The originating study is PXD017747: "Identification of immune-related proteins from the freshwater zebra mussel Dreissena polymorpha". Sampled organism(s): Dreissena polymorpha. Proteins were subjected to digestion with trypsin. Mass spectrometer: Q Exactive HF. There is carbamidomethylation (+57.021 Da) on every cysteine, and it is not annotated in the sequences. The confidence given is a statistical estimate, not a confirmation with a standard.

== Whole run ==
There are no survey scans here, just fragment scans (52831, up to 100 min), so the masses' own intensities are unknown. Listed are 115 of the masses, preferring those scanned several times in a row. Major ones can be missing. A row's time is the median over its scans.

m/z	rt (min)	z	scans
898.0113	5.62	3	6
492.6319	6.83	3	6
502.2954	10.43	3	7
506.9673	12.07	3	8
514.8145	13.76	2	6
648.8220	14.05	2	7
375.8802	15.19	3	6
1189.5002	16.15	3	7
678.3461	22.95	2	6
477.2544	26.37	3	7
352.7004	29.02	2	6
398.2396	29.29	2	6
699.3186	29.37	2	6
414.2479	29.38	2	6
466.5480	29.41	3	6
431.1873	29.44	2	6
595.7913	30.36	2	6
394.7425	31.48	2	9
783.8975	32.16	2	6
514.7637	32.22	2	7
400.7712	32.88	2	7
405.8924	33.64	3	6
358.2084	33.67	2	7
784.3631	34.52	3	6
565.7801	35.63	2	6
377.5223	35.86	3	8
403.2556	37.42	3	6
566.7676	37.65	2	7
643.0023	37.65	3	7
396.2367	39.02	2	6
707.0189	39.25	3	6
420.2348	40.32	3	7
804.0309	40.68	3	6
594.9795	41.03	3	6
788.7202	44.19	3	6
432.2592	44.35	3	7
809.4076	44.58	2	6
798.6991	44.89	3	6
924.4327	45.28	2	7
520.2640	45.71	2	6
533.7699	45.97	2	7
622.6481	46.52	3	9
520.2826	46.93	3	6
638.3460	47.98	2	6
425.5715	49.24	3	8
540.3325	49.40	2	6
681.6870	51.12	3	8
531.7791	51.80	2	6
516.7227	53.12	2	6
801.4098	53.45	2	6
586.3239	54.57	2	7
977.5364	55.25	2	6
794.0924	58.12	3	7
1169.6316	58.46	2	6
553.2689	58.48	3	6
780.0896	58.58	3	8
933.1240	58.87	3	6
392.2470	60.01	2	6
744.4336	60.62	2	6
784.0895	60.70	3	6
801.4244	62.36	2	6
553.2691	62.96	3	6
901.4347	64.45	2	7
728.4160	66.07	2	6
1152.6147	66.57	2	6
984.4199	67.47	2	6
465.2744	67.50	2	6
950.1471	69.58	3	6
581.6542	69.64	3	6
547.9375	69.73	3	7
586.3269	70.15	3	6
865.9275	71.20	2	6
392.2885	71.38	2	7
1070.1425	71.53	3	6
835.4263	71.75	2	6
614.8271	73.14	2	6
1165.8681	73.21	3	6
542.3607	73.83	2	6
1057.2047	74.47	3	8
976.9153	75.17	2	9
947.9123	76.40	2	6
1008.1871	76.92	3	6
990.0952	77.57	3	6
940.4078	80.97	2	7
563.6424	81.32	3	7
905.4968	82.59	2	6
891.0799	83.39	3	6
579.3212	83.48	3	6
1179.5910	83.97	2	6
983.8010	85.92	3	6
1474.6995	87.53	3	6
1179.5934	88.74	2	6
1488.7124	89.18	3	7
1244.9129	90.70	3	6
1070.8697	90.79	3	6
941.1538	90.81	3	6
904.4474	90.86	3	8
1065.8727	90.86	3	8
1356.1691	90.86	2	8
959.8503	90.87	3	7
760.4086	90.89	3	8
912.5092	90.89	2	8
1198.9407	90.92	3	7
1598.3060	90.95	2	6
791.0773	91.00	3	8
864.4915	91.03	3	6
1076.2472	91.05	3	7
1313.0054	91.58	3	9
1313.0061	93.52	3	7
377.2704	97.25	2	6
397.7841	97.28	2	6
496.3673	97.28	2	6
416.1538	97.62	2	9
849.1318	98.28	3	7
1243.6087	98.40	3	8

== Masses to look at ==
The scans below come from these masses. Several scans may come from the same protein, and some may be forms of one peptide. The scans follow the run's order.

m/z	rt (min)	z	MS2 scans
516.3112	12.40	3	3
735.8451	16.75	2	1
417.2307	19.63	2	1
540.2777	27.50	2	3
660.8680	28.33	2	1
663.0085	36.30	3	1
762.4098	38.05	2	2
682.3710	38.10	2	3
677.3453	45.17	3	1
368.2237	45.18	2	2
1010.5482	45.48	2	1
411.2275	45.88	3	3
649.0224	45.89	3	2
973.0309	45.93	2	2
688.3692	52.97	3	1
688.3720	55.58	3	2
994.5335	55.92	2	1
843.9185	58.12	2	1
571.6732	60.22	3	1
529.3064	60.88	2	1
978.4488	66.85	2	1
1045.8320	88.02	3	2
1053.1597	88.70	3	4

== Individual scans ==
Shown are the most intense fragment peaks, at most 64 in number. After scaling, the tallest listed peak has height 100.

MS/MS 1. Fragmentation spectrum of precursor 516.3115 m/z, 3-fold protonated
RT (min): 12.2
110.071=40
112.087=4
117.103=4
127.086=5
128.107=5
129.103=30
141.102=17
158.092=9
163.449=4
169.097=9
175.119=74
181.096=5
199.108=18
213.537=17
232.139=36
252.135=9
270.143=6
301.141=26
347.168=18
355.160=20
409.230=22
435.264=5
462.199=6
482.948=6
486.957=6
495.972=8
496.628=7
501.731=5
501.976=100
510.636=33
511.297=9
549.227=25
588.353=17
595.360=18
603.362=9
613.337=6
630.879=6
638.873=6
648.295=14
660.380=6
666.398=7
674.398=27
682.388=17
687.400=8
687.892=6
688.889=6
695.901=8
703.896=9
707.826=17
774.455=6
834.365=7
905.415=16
Peak labels: none
Proposed sequence: unknown

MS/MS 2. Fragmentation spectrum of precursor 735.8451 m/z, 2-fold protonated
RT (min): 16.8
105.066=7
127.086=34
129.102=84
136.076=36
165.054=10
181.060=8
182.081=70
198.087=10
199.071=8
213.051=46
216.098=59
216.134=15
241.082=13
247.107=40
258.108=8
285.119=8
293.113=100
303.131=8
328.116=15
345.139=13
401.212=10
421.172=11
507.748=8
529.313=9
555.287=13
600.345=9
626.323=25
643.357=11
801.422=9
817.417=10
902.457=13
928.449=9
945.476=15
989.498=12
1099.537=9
Peak labels: 136.076 (imm Y), 182.081 (y(1)), 198.087 (internal SQ-H2O), 216.098 (internal SQ), 216.134 (b(2)), 258.108 (internal QE), 285.119 (internal SSQ-H2O), 293.113 (y(2)-H2O), 303.131 (internal SSQ), 345.139 (internal SQE), 401.212 (b(5)), 421.172 (y(3)-H2O), 507.748 (b(11)-H2O(2+)), 555.287 (b(6)-NH3), 626.323 (b(7)-NH3), 643.357 (b(7)), 817.417 (b(9)), 928.449 (b(10)-NH3), 945.476 (b(10))
Proposed sequence: SKGGAK[Carbamyl]ASSQSQEY
Certainty: long shot, 35%
From: Histone H2A (DPMN_141192, A0A9D4G971), if the peptide is right

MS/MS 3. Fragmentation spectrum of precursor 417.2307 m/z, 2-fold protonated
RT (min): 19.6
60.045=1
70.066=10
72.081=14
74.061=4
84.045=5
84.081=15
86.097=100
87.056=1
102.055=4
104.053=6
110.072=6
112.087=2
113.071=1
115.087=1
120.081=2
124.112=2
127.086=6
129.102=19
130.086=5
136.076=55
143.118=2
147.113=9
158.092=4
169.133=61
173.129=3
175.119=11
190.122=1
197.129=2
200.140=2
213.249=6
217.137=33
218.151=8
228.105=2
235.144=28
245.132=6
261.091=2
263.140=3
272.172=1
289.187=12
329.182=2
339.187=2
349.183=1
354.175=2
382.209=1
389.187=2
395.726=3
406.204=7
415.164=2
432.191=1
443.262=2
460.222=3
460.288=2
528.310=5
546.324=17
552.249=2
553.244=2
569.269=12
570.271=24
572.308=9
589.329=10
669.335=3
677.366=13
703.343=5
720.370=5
Peak labels: 84.045 (imm E-H2O), 84.081 (imm K-NH3), 86.097 (imm L/I), 102.055 (imm E), 104.053 (imm M), 129.102 (y(1)-H2O), 130.086 (y(1)-NH3), 147.113 (y(1)), 200.140 (y(2)-H2O), 217.137 (a(2)), 218.151 (y(2)), 245.132 (b(2)), 289.187 (y(3)), 432.191 (internal MEK[Carbamyl]), 443.262 (y(4)-NH3), 460.288 (y(4)), 572.308 (y(5)-NH3), 589.329 (y(5)), 669.335 (b(6)-H2O), 703.343 (y(6)-NH3), 720.370 (y(6))
Proposed sequence: LMEK[Carbamyl]AAK
Certainty: very likely, 90%
From: Phosphoglycerate kinase (DPMN_103136, A0A9D4H9A4)

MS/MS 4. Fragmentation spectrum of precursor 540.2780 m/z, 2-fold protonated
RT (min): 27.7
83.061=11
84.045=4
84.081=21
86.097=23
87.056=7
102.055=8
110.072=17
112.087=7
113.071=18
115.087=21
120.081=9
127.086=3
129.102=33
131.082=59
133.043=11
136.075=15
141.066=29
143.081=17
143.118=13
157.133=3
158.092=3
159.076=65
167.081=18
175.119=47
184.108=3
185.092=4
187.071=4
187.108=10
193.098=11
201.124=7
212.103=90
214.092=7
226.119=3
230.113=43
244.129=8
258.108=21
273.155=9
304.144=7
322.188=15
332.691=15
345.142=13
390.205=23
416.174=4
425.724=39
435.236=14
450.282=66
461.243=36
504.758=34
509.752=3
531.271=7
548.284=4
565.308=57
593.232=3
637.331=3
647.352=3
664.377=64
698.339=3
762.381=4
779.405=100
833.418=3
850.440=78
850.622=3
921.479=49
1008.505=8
Peak labels: 84.081 (imm K-NH3), 112.087 (imm R-NH3), 115.087 (internal AA-CO), 120.081 (imm F), 131.082 (a(2)), 141.066 (b(2)-H2O), 143.081 (internal AA), 158.092 (y(1)-NH3), 159.076 (b(2)), 175.119 (y(1)), 187.071 (internal AD), 212.103 (b(3)-H2O), 230.113 (b(3)), 244.129 (internal DK), 258.108 (internal AAD), 322.188 (y(2)), 332.691 (y(5)(2+)), 345.142 (internal SAAD), 390.205 (y(6)(2+)), 416.174 (b(5)), 425.724 (y(7)(2+)), 450.282 (y(3)), 461.243 (y(8)(2+)), 504.758 (y(9)(2+)), 531.271 (prec-H2O(2+)), 548.284 (y(4)-NH3), 565.308 (y(4)), 647.352 (y(5)-NH3), 664.377 (y(5)), 762.381 (y(6)-NH3), 779.405 (y(6)), 833.418 (y(7)-NH3), 850.440 (y(7)), 921.479 (y(8)), 1008.505 (y(9))
Proposed sequence: ASAADVDKFR
Certainty: near certain, 99%
From: Phosphoglycerate kinase (DPMN_103136, A0A9D4H9A4)

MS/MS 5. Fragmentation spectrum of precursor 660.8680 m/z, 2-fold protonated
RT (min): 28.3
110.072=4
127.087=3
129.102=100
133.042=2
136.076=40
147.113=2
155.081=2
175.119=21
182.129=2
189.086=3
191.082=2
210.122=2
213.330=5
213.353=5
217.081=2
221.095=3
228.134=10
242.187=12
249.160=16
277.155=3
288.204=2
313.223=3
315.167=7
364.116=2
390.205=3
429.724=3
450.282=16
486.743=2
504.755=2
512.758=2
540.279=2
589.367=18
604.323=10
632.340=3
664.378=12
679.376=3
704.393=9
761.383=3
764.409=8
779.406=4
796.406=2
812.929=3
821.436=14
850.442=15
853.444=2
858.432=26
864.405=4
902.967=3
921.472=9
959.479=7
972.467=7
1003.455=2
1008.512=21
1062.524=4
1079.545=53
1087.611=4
Against scan 4, this peptide measures about 241.18 Da heavier. Recurring here: scan 4's y(3), y(5), y(6), y(6)(2+), y(7), y(8), y(9) and y(9)(2+).
Peak labels: 175.119 (y(1)), 242.187 (b(2)), 313.223 (b(3)), 390.205 (y(6)(2+)), 450.282 (y(3)), 504.755 (y(9)(2+)), 540.279 (y(10)(2+)), 604.323 (y(11)(2+)), 664.378 (y(5)), 779.406 (y(6)), 850.442 (y(7)), 853.444 (b(9)-H2O), 921.472 (y(8)), 1008.512 (y(9)), 1062.524 (y(10)-NH3), 1079.545 (y(10))
Proposed sequence: IKASAADVDKFR
Certainty: near certain, 99%
From: Phosphoglycerate kinase (DPMN_103136, A0A9D4H9A4)
Further peaks fit a co-eluting peptide: SEM[Oxidation]TPEELSQR (2+), giving 217.081 (b(2)), 364.116 (b(3)), 632.340 (y(5)), 761.383 (y(6)), 858.432 (y(7)), 959.479 (y(8))

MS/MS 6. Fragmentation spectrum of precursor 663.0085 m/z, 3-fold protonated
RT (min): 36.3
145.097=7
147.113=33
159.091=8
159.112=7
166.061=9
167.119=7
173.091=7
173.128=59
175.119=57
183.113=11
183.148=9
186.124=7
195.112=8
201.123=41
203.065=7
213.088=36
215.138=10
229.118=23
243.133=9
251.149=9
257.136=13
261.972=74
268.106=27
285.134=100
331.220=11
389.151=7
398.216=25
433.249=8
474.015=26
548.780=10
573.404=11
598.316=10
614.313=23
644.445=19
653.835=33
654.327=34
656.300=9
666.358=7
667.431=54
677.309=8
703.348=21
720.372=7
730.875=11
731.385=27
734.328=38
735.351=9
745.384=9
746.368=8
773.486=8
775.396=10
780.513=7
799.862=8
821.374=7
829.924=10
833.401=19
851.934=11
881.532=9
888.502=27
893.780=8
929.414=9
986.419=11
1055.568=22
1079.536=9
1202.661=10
Peak labels: 147.113 (y(1)), 257.136 (a(2)), 285.134 (b(2)), 398.216 (b(3)), 573.404 (y(5)), 644.445 (y(6)), 656.300 (b(5)), 666.358 (y(13)(2+)), 730.875 (y(14)(2+)), 773.486 (y(7)), 851.934 (y(16)(2+)), 888.502 (y(8)), 929.414 (b(8)), 986.419 (b(9)), 1202.661 (y(12))
Proposed sequence: FHLEEEGSGLDEAGKKIK
Certainty: near certain, 99%
From: Phosphoglycerate kinase (DPMN_103136, A0A9D4H9A4)

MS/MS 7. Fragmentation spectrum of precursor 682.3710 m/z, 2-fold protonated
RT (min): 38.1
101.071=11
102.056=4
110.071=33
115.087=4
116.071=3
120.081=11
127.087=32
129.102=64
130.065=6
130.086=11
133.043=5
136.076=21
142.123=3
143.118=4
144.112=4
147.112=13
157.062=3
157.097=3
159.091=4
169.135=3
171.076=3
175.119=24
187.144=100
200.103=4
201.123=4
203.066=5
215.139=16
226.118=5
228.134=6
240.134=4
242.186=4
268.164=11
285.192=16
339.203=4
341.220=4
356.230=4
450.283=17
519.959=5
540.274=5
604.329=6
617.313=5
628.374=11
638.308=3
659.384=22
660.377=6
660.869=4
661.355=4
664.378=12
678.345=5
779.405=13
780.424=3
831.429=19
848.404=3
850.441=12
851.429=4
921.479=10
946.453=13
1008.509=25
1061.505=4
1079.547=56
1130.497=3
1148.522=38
Relative to scan 5, this peptide measures about 43.01 Da heavier. Recurring here: that scan's y(5), y(6), y(7), y(8), y(9), y(10), y(10)(2+) and y(11)(2+). Moved by the same mass: that scan's b(2) to 285.192, b(3) to 356.230.
Peak labels: 120.081 (imm F), 129.102 (a(1)), 157.097 (b(1)), 175.119 (y(1)), 268.164 (b(2)-NH3), 285.192 (b(2)), 339.203 (b(3)-NH3), 356.230 (b(3)), 450.283 (y(3)), 540.274 (y(10)(2+)), 604.329 (y(11)(2+)), 664.378 (y(5)), 779.405 (y(6)), 850.441 (y(7)), 921.479 (y(8)), 1008.509 (y(9)), 1079.547 (y(10))
Proposed sequence: [Carbamyl]-IKASAADVDKFR
Certainty: toss-up, 55%
Other possibilities: IK[Carbamyl]ASAADVDKFR, long shot, 25%
Positional isomers that this scan does not fully resolve.
From: Phosphoglycerate kinase (DPMN_103136, A0A9D4H9A4), if the peptide is right

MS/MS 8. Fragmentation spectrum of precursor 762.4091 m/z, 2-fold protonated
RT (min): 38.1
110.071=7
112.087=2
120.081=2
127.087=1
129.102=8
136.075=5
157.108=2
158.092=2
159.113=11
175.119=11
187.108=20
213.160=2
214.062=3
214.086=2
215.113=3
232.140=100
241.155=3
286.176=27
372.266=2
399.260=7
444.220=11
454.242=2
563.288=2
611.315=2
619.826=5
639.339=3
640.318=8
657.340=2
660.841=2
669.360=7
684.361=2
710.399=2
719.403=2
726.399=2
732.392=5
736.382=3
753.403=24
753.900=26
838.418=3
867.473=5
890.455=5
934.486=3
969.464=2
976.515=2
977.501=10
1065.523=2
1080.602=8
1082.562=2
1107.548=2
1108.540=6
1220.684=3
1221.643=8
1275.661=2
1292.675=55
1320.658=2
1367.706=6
Peak labels: 110.071 (imm H), 112.087 (imm R-NH3), 157.108 (y(1)-H2O), 158.092 (y(1)-NH3), 159.113 (a(2)), 175.119 (y(1)), 187.108 (b(2)), 213.160 (internal VL), 215.113 (y(2)-NH3), 232.140 (y(2)), 286.176 (b(3)), 399.260 (b(4)), 444.220 (y(4)), 454.242 (y(8)(2+)), 563.288 (y(10)(2+)), 611.315 (y(11)-NH3(2+)), 619.826 (y(11)(2+)), 639.339 (y(6)-H2O), 640.318 (y(6)-NH3), 657.340 (y(6)), 660.841 (y(12)-NH3(2+)), 669.360 (y(12)(2+)), 736.382 (b(7)-H2O), 753.403 (prec-H2O(2+)), 753.900 (prec-NH3(2+)), 867.473 (b(8)), 890.455 (y(8)-NH3), 976.515 (y(9)-H2O), 977.501 (y(9)-NH3), 1080.602 (b(10)), 1107.548 (y(10)-H2O), 1108.540 (y(10)-NH3), 1275.661 (b(12)-NH3), 1292.675 (b(12))
Proposed sequence: SVVLMSHLGRPDGR
Certainty: near certain, 99%
From: Phosphoglycerate kinase (DPMN_103136, A0A9D4H9A4)

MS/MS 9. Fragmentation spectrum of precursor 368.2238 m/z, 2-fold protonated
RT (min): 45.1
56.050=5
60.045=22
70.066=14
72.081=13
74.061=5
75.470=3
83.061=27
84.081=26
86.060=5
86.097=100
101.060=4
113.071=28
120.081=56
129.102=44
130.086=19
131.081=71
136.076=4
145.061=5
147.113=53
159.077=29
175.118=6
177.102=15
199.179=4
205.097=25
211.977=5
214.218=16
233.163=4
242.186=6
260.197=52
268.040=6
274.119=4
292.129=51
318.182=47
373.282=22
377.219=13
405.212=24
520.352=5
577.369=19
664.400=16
Peak labels: 60.045 (imm S), 84.081 (imm K-NH3), 86.097 (imm L/I), 120.081 (imm F), 129.102 (y(1)-H2O), 130.086 (y(1)-NH3), 131.081 (a(2)), 145.061 (internal SG), 147.113 (y(1)), 159.077 (b(2)), 177.102 (internal GF-CO), 205.097 (internal GF), 242.186 (y(2)-H2O), 260.197 (y(2)), 274.119 (internal SGF-H2O), 292.129 (internal SGF), 318.182 (internal GFL), 373.282 (y(3)), 405.212 (internal SGFL), 520.352 (y(4)), 577.369 (y(5)), 664.400 (y(6))
Proposed sequence: ASGFLLK
Certainty: very likely, 95%
From: Phosphoglycerate kinase (DPMN_103136, A0A9D4H9A4)

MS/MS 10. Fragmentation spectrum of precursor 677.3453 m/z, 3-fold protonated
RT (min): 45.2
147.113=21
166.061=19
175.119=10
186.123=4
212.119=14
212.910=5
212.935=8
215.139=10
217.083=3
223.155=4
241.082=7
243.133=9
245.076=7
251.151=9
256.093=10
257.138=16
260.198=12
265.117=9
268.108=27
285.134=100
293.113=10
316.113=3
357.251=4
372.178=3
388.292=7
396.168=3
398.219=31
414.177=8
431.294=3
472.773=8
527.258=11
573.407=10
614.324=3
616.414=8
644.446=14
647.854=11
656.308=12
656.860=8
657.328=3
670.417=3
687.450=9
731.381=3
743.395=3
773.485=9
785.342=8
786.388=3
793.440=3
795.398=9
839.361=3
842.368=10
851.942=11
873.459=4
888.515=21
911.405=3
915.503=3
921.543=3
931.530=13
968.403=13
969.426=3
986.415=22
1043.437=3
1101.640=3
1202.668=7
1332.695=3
Peak labels: 147.113 (y(1)), 215.139 (internal LE-CO), 217.083 (internal DE-CO), 223.155 (internal HL-CO), 243.133 (internal LE), 245.076 (internal DE), 251.151 (internal HL), 257.138 (a(2)), 260.198 (y(2)), 285.134 (b(2)), 316.113 (internal EEG), 372.178 (internal LEE), 388.292 (y(3)), 398.219 (b(3)), 527.258 (b(4)), 616.414 (y(5)), 656.308 (b(5)), 670.417 (y(6)-NH3), 687.450 (y(6)), 743.395 (y(14)-H2O(2+)), 785.342 (b(6)), 842.368 (b(7)), 873.459 (y(16)(2+)), 911.405 (b(8)-H2O), 931.530 (y(8)), 968.403 (b(9)-H2O), 986.415 (b(9)), 1101.640 (y(10))
Proposed sequence: FHLEEEGSGLDEAGK[Carbamyl]KIK
Certainty: long shot, 25%
Other possibilities: FHLEEEGSGLDEAGKK[Carbamyl]IK, long shot, 10%
Positional isomers that this scan does not fully resolve.
From: Phosphoglycerate kinase (DPMN_103136, A0A9D4H9A4), if the peptide is right

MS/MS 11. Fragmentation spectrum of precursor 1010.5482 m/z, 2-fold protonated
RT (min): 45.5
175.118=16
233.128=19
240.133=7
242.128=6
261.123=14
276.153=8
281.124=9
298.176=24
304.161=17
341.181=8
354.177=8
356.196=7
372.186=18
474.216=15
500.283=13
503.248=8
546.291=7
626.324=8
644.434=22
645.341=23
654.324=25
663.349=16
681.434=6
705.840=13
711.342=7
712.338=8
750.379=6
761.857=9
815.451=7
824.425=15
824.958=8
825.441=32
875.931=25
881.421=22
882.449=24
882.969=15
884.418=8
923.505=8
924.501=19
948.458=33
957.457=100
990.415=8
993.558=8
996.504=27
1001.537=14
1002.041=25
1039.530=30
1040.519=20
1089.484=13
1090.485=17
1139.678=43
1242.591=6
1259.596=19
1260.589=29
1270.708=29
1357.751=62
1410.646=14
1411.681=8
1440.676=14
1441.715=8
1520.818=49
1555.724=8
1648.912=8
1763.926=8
Peak labels: 175.118 (y(1)), 240.133 (b(2)-NH3), 304.161 (y(2)), 354.177 (b(3)-H2O), 372.186 (b(3)), 500.283 (b(4)), 546.291 (y(4)), 645.341 (b(5)-H2O), 663.349 (b(5)), 750.379 (b(6)), 815.451 (y(7)), 824.958 (y(14)(2+)), 881.421 (b(7)), 923.505 (b(16)(2+)), 1001.537 (prec-H2O(2+)), 1002.041 (prec-NH3(2+)), 1139.678 (y(10)), 1270.708 (y(11)), 1357.751 (y(12)), 1520.818 (y(13)), 1648.912 (y(14)), 1763.926 (y(15))
Proposed sequence: KQDKYSMKPVVAVLEER
Certainty: near certain, 99%
From: Phosphoglycerate kinase (DPMN_103136, A0A9D4H9A4)

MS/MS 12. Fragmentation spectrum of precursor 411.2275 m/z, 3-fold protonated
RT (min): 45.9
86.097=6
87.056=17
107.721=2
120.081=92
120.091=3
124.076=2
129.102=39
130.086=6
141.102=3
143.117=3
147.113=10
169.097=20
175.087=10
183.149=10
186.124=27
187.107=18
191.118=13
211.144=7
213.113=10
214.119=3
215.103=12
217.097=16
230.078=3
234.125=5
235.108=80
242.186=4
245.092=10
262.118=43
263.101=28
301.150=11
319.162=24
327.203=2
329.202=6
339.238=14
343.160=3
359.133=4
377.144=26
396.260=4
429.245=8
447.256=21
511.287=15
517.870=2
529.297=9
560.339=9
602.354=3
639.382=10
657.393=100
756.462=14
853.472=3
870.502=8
Peak labels: 86.097 (imm L/I), 87.056 (imm N), 120.081 (imm F), 129.102 (y(1)-H2O), 130.086 (y(1)-NH3), 147.113 (y(1)), 183.149 (internal PL-CO), 186.124 (internal KG), 187.107 (a(2)), 211.144 (internal PL), 214.119 (internal NV), 215.103 (b(2)), 234.125 (internal FN-CO), 235.108 (internal DF-CO), 242.186 (internal LK), 262.118 (internal FN), 263.101 (internal DF), 301.150 (y(3)-H2O), 319.162 (y(3)), 329.202 (y(6)(2+)), 339.238 (internal PLK), 377.144 (internal DFN), 396.260 (internal PLKG), 429.245 (y(4)-H2O), 447.256 (y(4)), 511.287 (internal PLKGD), 560.339 (y(5)), 639.382 (y(6)-H2O), 657.393 (y(6)), 756.462 (y(7)), 853.472 (y(8)-NH3), 870.502 (y(8))
Proposed sequence: VDFNVPLKGDK
Certainty: near certain, 99%
From: Phosphoglycerate kinase (DPMN_103136, A0A9D4H9A4)

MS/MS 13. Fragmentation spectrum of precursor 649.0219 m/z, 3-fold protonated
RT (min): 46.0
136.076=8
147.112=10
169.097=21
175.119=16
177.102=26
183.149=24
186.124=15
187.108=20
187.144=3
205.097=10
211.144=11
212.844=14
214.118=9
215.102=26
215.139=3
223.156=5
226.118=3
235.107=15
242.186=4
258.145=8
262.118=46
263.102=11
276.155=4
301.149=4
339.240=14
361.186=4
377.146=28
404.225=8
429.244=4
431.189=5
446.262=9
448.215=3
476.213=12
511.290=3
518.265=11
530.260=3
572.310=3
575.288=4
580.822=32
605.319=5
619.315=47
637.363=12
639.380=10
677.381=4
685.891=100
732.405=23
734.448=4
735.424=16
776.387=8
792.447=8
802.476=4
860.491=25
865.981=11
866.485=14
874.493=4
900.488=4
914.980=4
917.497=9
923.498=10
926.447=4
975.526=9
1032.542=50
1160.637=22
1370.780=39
Compared with scan 12, this peptide measures about 713.38 Da heavier. Recurring here: that scan's b(2). Moved by the same mass, divided by the ion's charge: scan 12's y(1) to 860.491 (y(7) here), y(3) to 1032.542 (y(9) here), y(4) to 1160.637 (y(10) here), y(6) to 1370.780 (y(12) here), y(6)(2+) to 685.891 (y(12)(2+) here).
Peak labels: 175.119 (y(1)), 183.149 (internal PL-CO), 186.124 (internal KG), 187.108 (a(2)), 187.144 (internal IT-CO), 211.144 (internal PL), 214.118 (internal NV), 215.102 (b(2)), 215.139 (internal IT), 235.107 (internal DF-CO), 242.186 (internal LK), 262.118 (internal FN), 263.102 (internal DF), 301.149 (internal KGD), 339.240 (internal PLK), 361.186 (internal FNV), 377.146 (internal DFN), 404.225 (y(3)), 429.244 (internal KGDK), 448.215 (a(4)), 476.213 (b(4)), 511.290 (internal PLKGD), 518.265 (y(4)), 572.310 (y(10)-NH3(2+)), 575.288 (b(5)), 580.822 (y(10)(2+)), 619.315 (y(5)), 637.363 (y(11)(2+)), 639.380 (internal PLKGDK), 677.381 (y(12)-NH3(2+)), 685.891 (y(12)(2+)), 732.405 (y(6)), 735.424 (y(13)(2+)), 792.447 (y(14)(2+)), 860.491 (y(7)), 865.981 (y(15)(2+)), 866.485 (y(15)(2+) isotope), 914.980 (y(16)-NH3(2+)), 923.498 (y(16)(2+)), 975.526 (y(8)), 1032.542 (y(9)), 1160.637 (y(10)), 1370.780 (y(12))
Proposed sequence: VDFNVPLKGDKITNTQR
Certainty: near certain, 99%
From: Phosphoglycerate kinase (DPMN_103136, A0A9D4H9A4)

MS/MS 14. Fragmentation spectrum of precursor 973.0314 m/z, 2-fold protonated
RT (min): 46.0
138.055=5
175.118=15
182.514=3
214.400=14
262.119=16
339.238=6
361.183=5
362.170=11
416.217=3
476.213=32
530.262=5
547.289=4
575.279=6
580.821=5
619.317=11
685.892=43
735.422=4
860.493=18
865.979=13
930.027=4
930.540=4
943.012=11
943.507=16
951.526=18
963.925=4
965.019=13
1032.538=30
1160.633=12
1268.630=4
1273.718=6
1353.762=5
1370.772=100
Same neutral mass as scan 13, at another charge and at about the same time. Recurring here: that scan's y(7), y(9), y(10), y(10)(2+), y(12), y(12)(2+), y(13)(2+) and y(15)(2+).
Peak labels: 175.118 (y(1)), 262.119 (internal FN), 339.238 (internal PLK), 361.183 (internal FNV), 362.170 (b(3)), 476.213 (b(4)), 547.289 (a(5)), 575.279 (b(5)), 580.821 (y(10)(2+)), 619.317 (y(5)), 685.892 (y(12)(2+)), 735.422 (y(13)(2+)), 860.493 (y(7)), 865.979 (y(15)(2+)), 1032.538 (y(9)), 1160.633 (y(10)), 1273.718 (y(11)), 1370.772 (y(12))
Proposed sequence: VDFNVPLKGDKITNTQR
Certainty: near certain, 99%
From: Phosphoglycerate kinase (DPMN_103136, A0A9D4H9A4)

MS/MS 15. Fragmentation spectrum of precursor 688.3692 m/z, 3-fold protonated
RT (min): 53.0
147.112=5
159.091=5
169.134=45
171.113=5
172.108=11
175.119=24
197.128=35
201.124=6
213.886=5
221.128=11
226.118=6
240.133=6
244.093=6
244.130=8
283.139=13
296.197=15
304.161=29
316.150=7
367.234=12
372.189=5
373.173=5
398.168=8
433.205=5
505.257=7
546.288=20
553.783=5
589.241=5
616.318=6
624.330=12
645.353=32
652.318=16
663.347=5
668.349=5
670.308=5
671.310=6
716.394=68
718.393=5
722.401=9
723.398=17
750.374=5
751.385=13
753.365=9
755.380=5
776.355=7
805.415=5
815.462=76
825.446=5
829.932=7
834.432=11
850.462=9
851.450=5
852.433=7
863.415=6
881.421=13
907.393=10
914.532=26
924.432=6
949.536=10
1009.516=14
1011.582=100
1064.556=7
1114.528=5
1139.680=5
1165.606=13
Peak labels: none
Proposed sequence: no confident match

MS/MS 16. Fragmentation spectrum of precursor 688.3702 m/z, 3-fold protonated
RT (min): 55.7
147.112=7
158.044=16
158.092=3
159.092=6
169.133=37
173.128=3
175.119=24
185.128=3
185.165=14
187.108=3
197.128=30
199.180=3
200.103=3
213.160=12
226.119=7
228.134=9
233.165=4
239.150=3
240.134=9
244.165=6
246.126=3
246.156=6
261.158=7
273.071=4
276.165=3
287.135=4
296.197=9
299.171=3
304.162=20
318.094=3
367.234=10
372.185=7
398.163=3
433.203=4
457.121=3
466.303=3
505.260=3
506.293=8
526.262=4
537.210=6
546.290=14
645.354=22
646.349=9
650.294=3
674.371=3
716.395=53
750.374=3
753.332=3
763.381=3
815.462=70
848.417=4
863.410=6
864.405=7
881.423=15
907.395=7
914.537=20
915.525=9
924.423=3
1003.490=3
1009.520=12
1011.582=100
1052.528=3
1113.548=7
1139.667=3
Peak labels: none
Proposed sequence: unknown

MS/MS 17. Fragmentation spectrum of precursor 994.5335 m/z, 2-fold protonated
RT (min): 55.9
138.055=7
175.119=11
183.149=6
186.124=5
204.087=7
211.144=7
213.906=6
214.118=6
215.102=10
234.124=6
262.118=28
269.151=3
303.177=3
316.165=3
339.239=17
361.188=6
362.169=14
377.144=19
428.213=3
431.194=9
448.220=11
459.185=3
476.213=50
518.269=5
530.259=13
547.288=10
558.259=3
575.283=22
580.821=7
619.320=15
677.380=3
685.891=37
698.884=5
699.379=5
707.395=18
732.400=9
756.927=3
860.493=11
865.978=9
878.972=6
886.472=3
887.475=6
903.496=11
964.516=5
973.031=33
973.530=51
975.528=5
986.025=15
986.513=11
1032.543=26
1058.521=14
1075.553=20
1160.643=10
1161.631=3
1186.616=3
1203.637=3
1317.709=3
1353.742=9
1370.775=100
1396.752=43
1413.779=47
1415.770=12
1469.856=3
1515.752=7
Compared with scan 14, this peptide measures about 43.00 Da heavier. The peaks in common include that scan's b(3), b(4), b(5), y(1), y(5), y(7) and y(9). Shifted by that mass, divided by the ion's charge: that scan's y(10) to 1203.637, y(12) to 1413.779, y(12)(2+) to 707.395, y(13)(2+) to 756.927, y(15)(2+) to 887.475.
Peak labels: 175.119 (y(1)), 215.102 (b(2)), 303.177 (y(2)), 361.188 (internal FNV), 362.169 (b(3)), 377.144 (internal DFN), 448.220 (a(4)), 459.185 (b(4)-NH3), 476.213 (b(4)), 518.269 (y(4)), 547.288 (a(5)), 558.259 (b(5)-NH3), 575.283 (b(5)), 619.320 (y(5)), 698.884 (y(12)-NH3(2+)), 699.379 (y(12)-NH3(2+) isotope), 707.395 (y(12)(2+)), 732.400 (y(6)), 756.927 (y(13)(2+)), 860.493 (y(7)), 878.972 (y(15)-NH3(2+)), 887.475 (y(15)(2+)), 975.528 (y(8)), 986.025 (prec-NH3(2+)), 1032.543 (y(9)), 1186.616 (y(10)-NH3), 1203.637 (y(10)), 1396.752 (y(12)-NH3), 1413.779 (y(12))
Proposed sequence: VDFNVPLK[Carbamyl]GDKITNTQR
Certainty: toss-up, 60%
Other possibilities: VDFNVPLKGDK[Carbamyl]ITNTQR, long shot, 20%
Positional isomers that this scan does not fully resolve.
From: Phosphoglycerate kinase (DPMN_103136, A0A9D4H9A4), if the peptide is right

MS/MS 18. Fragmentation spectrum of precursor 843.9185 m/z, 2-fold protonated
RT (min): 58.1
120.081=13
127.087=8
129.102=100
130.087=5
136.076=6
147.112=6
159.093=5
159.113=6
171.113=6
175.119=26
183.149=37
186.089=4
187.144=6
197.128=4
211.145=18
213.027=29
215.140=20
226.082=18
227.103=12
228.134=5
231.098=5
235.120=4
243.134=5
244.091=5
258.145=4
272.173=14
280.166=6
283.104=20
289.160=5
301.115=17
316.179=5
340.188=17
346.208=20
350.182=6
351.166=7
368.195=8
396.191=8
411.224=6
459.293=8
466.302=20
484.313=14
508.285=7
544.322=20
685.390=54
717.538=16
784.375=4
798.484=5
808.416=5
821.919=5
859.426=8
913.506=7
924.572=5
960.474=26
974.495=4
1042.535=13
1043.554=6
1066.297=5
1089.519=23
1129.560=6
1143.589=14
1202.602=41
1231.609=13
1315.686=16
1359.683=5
Peak labels: 129.102 (y(1)-H2O), 130.087 (y(1)-NH3), 147.112 (y(1)), 226.082 (b(2)-H2O), 244.091 (b(2)), 258.145 (y(2)-NH3), 283.104 (b(3)-H2O), 301.115 (b(3)), 340.188 (internal IPE), 346.208 (y(3)), 396.191 (b(4)-H2O), 411.224 (internal PEIA), 459.293 (y(4)), 685.390 (y(6)), 798.484 (y(7)), 913.506 (y(8)), 1042.535 (y(9)), 1143.589 (y(10))
Proposed sequence: ENGLETEDIPEIAQK at M+1
Certainty: near certain, 99%
From: Adenosine kinase (DPMN_025566, A0A9D4LPI6)

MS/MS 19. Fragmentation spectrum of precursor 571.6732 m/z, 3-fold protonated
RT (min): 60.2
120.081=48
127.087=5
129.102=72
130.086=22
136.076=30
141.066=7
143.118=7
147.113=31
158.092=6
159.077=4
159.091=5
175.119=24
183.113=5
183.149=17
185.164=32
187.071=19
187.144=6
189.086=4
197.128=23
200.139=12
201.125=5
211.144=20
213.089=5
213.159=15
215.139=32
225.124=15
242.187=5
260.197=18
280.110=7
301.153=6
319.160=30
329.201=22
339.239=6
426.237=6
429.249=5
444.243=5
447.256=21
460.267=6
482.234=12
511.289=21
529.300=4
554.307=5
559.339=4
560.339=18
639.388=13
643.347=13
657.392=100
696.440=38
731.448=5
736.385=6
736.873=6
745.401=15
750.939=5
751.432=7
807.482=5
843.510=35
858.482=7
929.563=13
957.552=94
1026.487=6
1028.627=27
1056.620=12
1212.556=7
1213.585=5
Relative to scan 12, this peptide measures about 481.34 Da heavier. The peaks in common include scan 12's y(1), y(3), y(4), y(5), y(6) and y(6)(2+). Moved by the same mass: that scan's b(2) to 696.440 (b(6) here).
Peak labels: 120.081 (imm F), 129.102 (y(1)-H2O), 130.086 (y(1)-NH3), 147.113 (y(1)), 183.149 (internal PL-CO), 185.164 (a(2)), 197.128 (internal VP), 211.144 (internal PL), 213.159 (b(2)), 242.187 (internal LK), 301.153 (y(3)-H2O), 319.160 (y(3)), 329.201 (y(6)(2+)), 339.239 (internal PLK), 429.249 (y(4)-H2O), 447.256 (y(4)), 511.289 (internal PLKGD), 560.339 (y(5)), 639.388 (y(6)-H2O), 657.392 (y(6)), 696.440 (b(6)), 807.482 (y(14)(2+)), 843.510 (b(7)), 929.563 (a(8)), 957.552 (b(8)), 1028.627 (a(9)), 1056.620 (b(9))
Proposed sequence: VLIRVDFNVPLKGDK
Certainty: near certain, 99%
From: Phosphoglycerate kinase (DPMN_103136, A0A9D4H9A4)

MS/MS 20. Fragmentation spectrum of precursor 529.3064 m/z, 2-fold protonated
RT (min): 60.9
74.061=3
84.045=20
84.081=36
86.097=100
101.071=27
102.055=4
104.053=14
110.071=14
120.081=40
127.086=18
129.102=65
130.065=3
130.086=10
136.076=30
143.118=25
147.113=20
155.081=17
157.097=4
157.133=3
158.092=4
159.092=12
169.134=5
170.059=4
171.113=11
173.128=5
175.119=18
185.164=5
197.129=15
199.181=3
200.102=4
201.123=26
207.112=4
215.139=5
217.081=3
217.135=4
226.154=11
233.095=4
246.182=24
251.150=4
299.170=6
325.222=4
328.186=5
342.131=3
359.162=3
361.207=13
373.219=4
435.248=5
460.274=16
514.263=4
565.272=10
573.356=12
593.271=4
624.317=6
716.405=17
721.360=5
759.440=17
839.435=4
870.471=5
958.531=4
Peak labels: 84.045 (imm Q-NH3), 84.081 (imm K-NH3), 86.097 (imm L/I), 101.071 (imm Q), 129.102 (y(1)-H2O), 130.086 (y(1)-NH3), 143.118 (a(2)), 147.113 (y(1)), 159.092 (imm W), 171.113 (b(2)), 246.182 (y(2)), 299.170 (b(3)), 328.186 (internal LVD), 361.207 (y(3)), 435.248 (y(7)-H2O(2+)), 460.274 (y(4)), 514.263 (internal WLVD), 573.356 (y(5)), 759.440 (y(6)), 870.471 (y(7)-NH3), 958.531 (y(8))
Proposed sequence: VAQWLVDVK
Certainty: near certain, 99%
From: Adenosine kinase (DPMN_025566, A0A9D4LPI6)

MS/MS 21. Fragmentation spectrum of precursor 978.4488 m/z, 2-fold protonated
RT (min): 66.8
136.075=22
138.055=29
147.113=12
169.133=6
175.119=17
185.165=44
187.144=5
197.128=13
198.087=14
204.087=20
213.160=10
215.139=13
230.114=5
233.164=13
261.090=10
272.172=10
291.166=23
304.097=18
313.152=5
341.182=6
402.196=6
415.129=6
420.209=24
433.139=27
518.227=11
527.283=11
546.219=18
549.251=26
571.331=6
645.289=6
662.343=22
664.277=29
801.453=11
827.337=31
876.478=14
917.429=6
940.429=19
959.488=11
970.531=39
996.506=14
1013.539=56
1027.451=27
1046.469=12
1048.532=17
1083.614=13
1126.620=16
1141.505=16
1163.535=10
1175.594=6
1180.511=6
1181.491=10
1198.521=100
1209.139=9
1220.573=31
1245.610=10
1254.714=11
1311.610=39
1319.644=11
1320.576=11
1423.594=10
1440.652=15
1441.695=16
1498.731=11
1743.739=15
Peak labels: 136.075 (imm Y), 147.113 (y(1)), 185.165 (a(2)), 213.160 (b(2)), 261.090 (internal ME), 291.166 (y(3)), 304.097 (internal N[Deamidated]GM), 402.196 (y(4)-H2O), 420.209 (y(4)), 433.139 (internal N[Deamidated]GME), 549.251 (y(5)), 645.289 (b(6)), 664.277 (y(6)), 827.337 (y(7)), 940.429 (y(8)), 1027.451 (y(9)), 1141.505 (y(10)), 1180.511 (y(11)-H2O), 1181.491 (y(11)-NH3), 1198.521 (y(11)), 1311.610 (y(12)), 1440.652 (y(13)), 1743.739 (y(16))
Proposed sequence: VLN[Deamidated]GMEIGNSLYDEEGSK
Certainty: very likely, 95%
From: Phosphoglycerate kinase (DPMN_103136, A0A9D4H9A4)

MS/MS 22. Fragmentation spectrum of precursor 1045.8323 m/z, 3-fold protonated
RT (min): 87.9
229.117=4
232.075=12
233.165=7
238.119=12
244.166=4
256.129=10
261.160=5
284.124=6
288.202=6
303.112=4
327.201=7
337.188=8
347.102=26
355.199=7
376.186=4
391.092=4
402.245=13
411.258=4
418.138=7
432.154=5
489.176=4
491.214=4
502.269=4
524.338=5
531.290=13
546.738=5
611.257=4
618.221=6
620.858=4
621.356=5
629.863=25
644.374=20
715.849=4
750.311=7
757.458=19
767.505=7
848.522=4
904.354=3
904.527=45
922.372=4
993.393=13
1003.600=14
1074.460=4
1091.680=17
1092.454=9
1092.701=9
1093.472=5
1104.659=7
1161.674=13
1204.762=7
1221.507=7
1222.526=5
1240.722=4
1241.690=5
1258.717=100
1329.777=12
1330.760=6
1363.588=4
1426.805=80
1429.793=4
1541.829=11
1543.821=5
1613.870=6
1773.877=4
Peak labels: 229.117 (internal LD), 232.075 (internal AC), 233.165 (a(2)), 238.119 (internal PGT-H2O), 256.129 (internal PGT), 261.160 (b(2)), 284.124 (internal ADP), 288.202 (y(2)), 303.112 (internal AAC), 347.102 (internal CAD), 355.199 (internal PGTV), 376.186 (b(3)), 391.092 (internal DDC), 402.245 (y(3)), 418.138 (internal ACAD), 432.154 (internal DCVG), 491.214 (b(4)), 502.269 (internal PGTVF), 531.290 (y(4)), 620.858 (y(11)-H2O(2+)), 621.356 (y(11)-NH3(2+)), 629.863 (y(11)(2+)), 644.374 (y(5)), 750.311 (b(6)), 757.458 (y(6)), 904.354 (b(8)-H2O), 904.527 (y(7)), 922.372 (b(8)), 993.393 (b(9)), 1003.600 (y(8)), 1074.460 (b(10)-H2O), 1092.454 (b(10)), 1104.659 (y(9)), 1161.674 (y(10)), 1221.507 (b(11)), 1240.722 (y(11)-H2O), 1241.690 (y(11)-NH3), 1258.717 (y(11)), 1329.777 (y(12)), 1363.588 (b(13)), 1426.805 (y(13)), 1541.829 (y(14))
Proposed sequence: FLDDCVGDAVEAACADPAPGTVFLLENLR
Certainty: near certain, 99%
From: Phosphoglycerate kinase (DPMN_103136, A0A9D4H9A4)

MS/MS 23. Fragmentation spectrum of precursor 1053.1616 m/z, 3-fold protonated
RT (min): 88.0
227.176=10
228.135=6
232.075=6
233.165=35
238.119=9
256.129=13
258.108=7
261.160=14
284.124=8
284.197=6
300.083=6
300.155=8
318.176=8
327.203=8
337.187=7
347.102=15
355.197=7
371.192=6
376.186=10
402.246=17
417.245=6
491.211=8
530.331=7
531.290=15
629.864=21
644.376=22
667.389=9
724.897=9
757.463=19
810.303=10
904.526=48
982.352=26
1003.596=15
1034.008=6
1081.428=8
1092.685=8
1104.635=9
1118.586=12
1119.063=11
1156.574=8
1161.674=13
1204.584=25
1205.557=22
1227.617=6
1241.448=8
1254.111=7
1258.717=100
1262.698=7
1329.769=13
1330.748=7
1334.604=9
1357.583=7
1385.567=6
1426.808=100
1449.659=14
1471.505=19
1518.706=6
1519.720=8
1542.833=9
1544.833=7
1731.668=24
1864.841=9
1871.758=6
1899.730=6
Against scan 22, this peptide measures about 21.99 Da heavier. Recurring here: scan 22's y(7), y(8), y(9), y(10), y(11), y(11)(2+), y(12) and y(13). Shifted by that mass: that scan's b(13) to 1385.567.
Peak labels: 227.176 (internal LL), 228.135 (internal NL), 232.075 (internal AC), 233.165 (a(2)), 238.119 (internal PGT-H2O), 256.129 (internal PGT), 261.160 (b(2)), 284.124 (internal ADP), 347.102 (internal CAD), 355.197 (internal PGTV), 376.186 (b(3)), 402.246 (y(3)), 491.211 (b(4)), 531.290 (y(4)), 629.864 (y(11)(2+)), 644.376 (y(5)), 757.463 (y(6)), 904.526 (y(7)), 1003.596 (y(8)), 1104.635 (y(9)), 1161.674 (y(10)), 1204.584 (y(23)(2+)), 1254.111 (y(24)(2+)), 1258.717 (y(11)), 1329.769 (y(12)), 1385.567 (b(13)), 1426.808 (y(13)), 1731.668 (b(16)), 1871.758 (a(18)), 1899.730 (b(18))
Proposed sequence: FLDDCVGDAVEAACADPAPGTVFLLENLR and a sodium ion in place of a proton (+21.982 Da), position not fixed by the fragments
Certainty: very likely, 90%
From: Phosphoglycerate kinase (DPMN_103136, A0A9D4H9A4)

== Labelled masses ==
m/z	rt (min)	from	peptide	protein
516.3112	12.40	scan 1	unknown	-
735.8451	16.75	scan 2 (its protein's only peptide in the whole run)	SKGGAK[Carbamyl]ASSQSQEY (only a guess)	Histone H2A (A0A9D4G971), if the peptide is right (rests on one peptide)
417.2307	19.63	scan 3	LMEK[Carbamyl]AAK	Phosphoglycerate kinase (A0A9D4H9A4)
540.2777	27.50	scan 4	ASAADVDKFR	Phosphoglycerate kinase (A0A9D4H9A4)
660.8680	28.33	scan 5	IKASAADVDKFR	Phosphoglycerate kinase (A0A9D4H9A4)
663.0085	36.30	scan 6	FHLEEEGSGLDEAGKKIK	Phosphoglycerate kinase (A0A9D4H9A4)
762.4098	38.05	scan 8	SVVLMSHLGRPDGR	Phosphoglycerate kinase (A0A9D4H9A4)
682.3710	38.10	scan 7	[Carbamyl]-IKASAADVDKFR (uncertain)	Phosphoglycerate kinase (A0A9D4H9A4), if the peptide is right
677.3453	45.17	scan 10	FHLEEEGSGLDEAGK[Carbamyl]KIK (only a guess)	Phosphoglycerate kinase (A0A9D4H9A4), if the peptide is right
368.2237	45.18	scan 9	ASGFLLK	Phosphoglycerate kinase (A0A9D4H9A4)
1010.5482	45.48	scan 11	KQDKYSMKPVVAVLEER	Phosphoglycerate kinase (A0A9D4H9A4)
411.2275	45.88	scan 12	VDFNVPLKGDK	Phosphoglycerate kinase (A0A9D4H9A4)
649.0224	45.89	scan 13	VDFNVPLKGDKITNTQR	Phosphoglycerate kinase (A0A9D4H9A4)
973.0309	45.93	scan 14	VDFNVPLKGDKITNTQR	Phosphoglycerate kinase (A0A9D4H9A4)
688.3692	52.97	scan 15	unknown	-
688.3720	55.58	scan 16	unknown	-
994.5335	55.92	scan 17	VDFNVPLK[Carbamyl]GDKITNTQR (uncertain)	Phosphoglycerate kinase (A0A9D4H9A4), if the peptide is right
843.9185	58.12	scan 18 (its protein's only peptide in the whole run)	ENGLETEDIPEIAQK at M+1	Adenosine kinase (A0A9D4LPI6) (rests on one peptide)
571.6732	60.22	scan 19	VLIRVDFNVPLKGDK	Phosphoglycerate kinase (A0A9D4H9A4)
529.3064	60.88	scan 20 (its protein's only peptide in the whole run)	VAQWLVDVK	Adenosine kinase (A0A9D4LPI6) (rests on one peptide)
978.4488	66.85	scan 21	VLN[Deamidated]GMEIGNSLYDEEGSK	Phosphoglycerate kinase (A0A9D4H9A4)
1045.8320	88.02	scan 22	FLDDCVGDAVEAACADPAPGTVFLLENLR	Phosphoglycerate kinase (A0A9D4H9A4)
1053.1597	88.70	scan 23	FLDDCVGDAVEAACADPAPGTVFLLENLR and a sodium ion in place of a proton (+21.982 Da), position not fixed by the fragments	Phosphoglycerate kinase (A0A9D4H9A4)

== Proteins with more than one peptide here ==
- Scans 3, 4, 5, 6, 8, 9, 11, 12, 13, 14, 19, 21, 22 and 23: 12 peptides of Phosphoglycerate kinase (DPMN_103136, A0A9D4H9A4). These scans cover residues 18-38, 56-86, 93-149, 183-189, 245-262 and 267-273 of its 415 residues. Scans 7, 10 and 17 may belong here too.
- Scans 18 and 20: 2 peptides of Adenosine kinase (DPMN_025566, A0A9D4LPI6). These scans cover residues 99-107 and 258-272 of its 370 residues.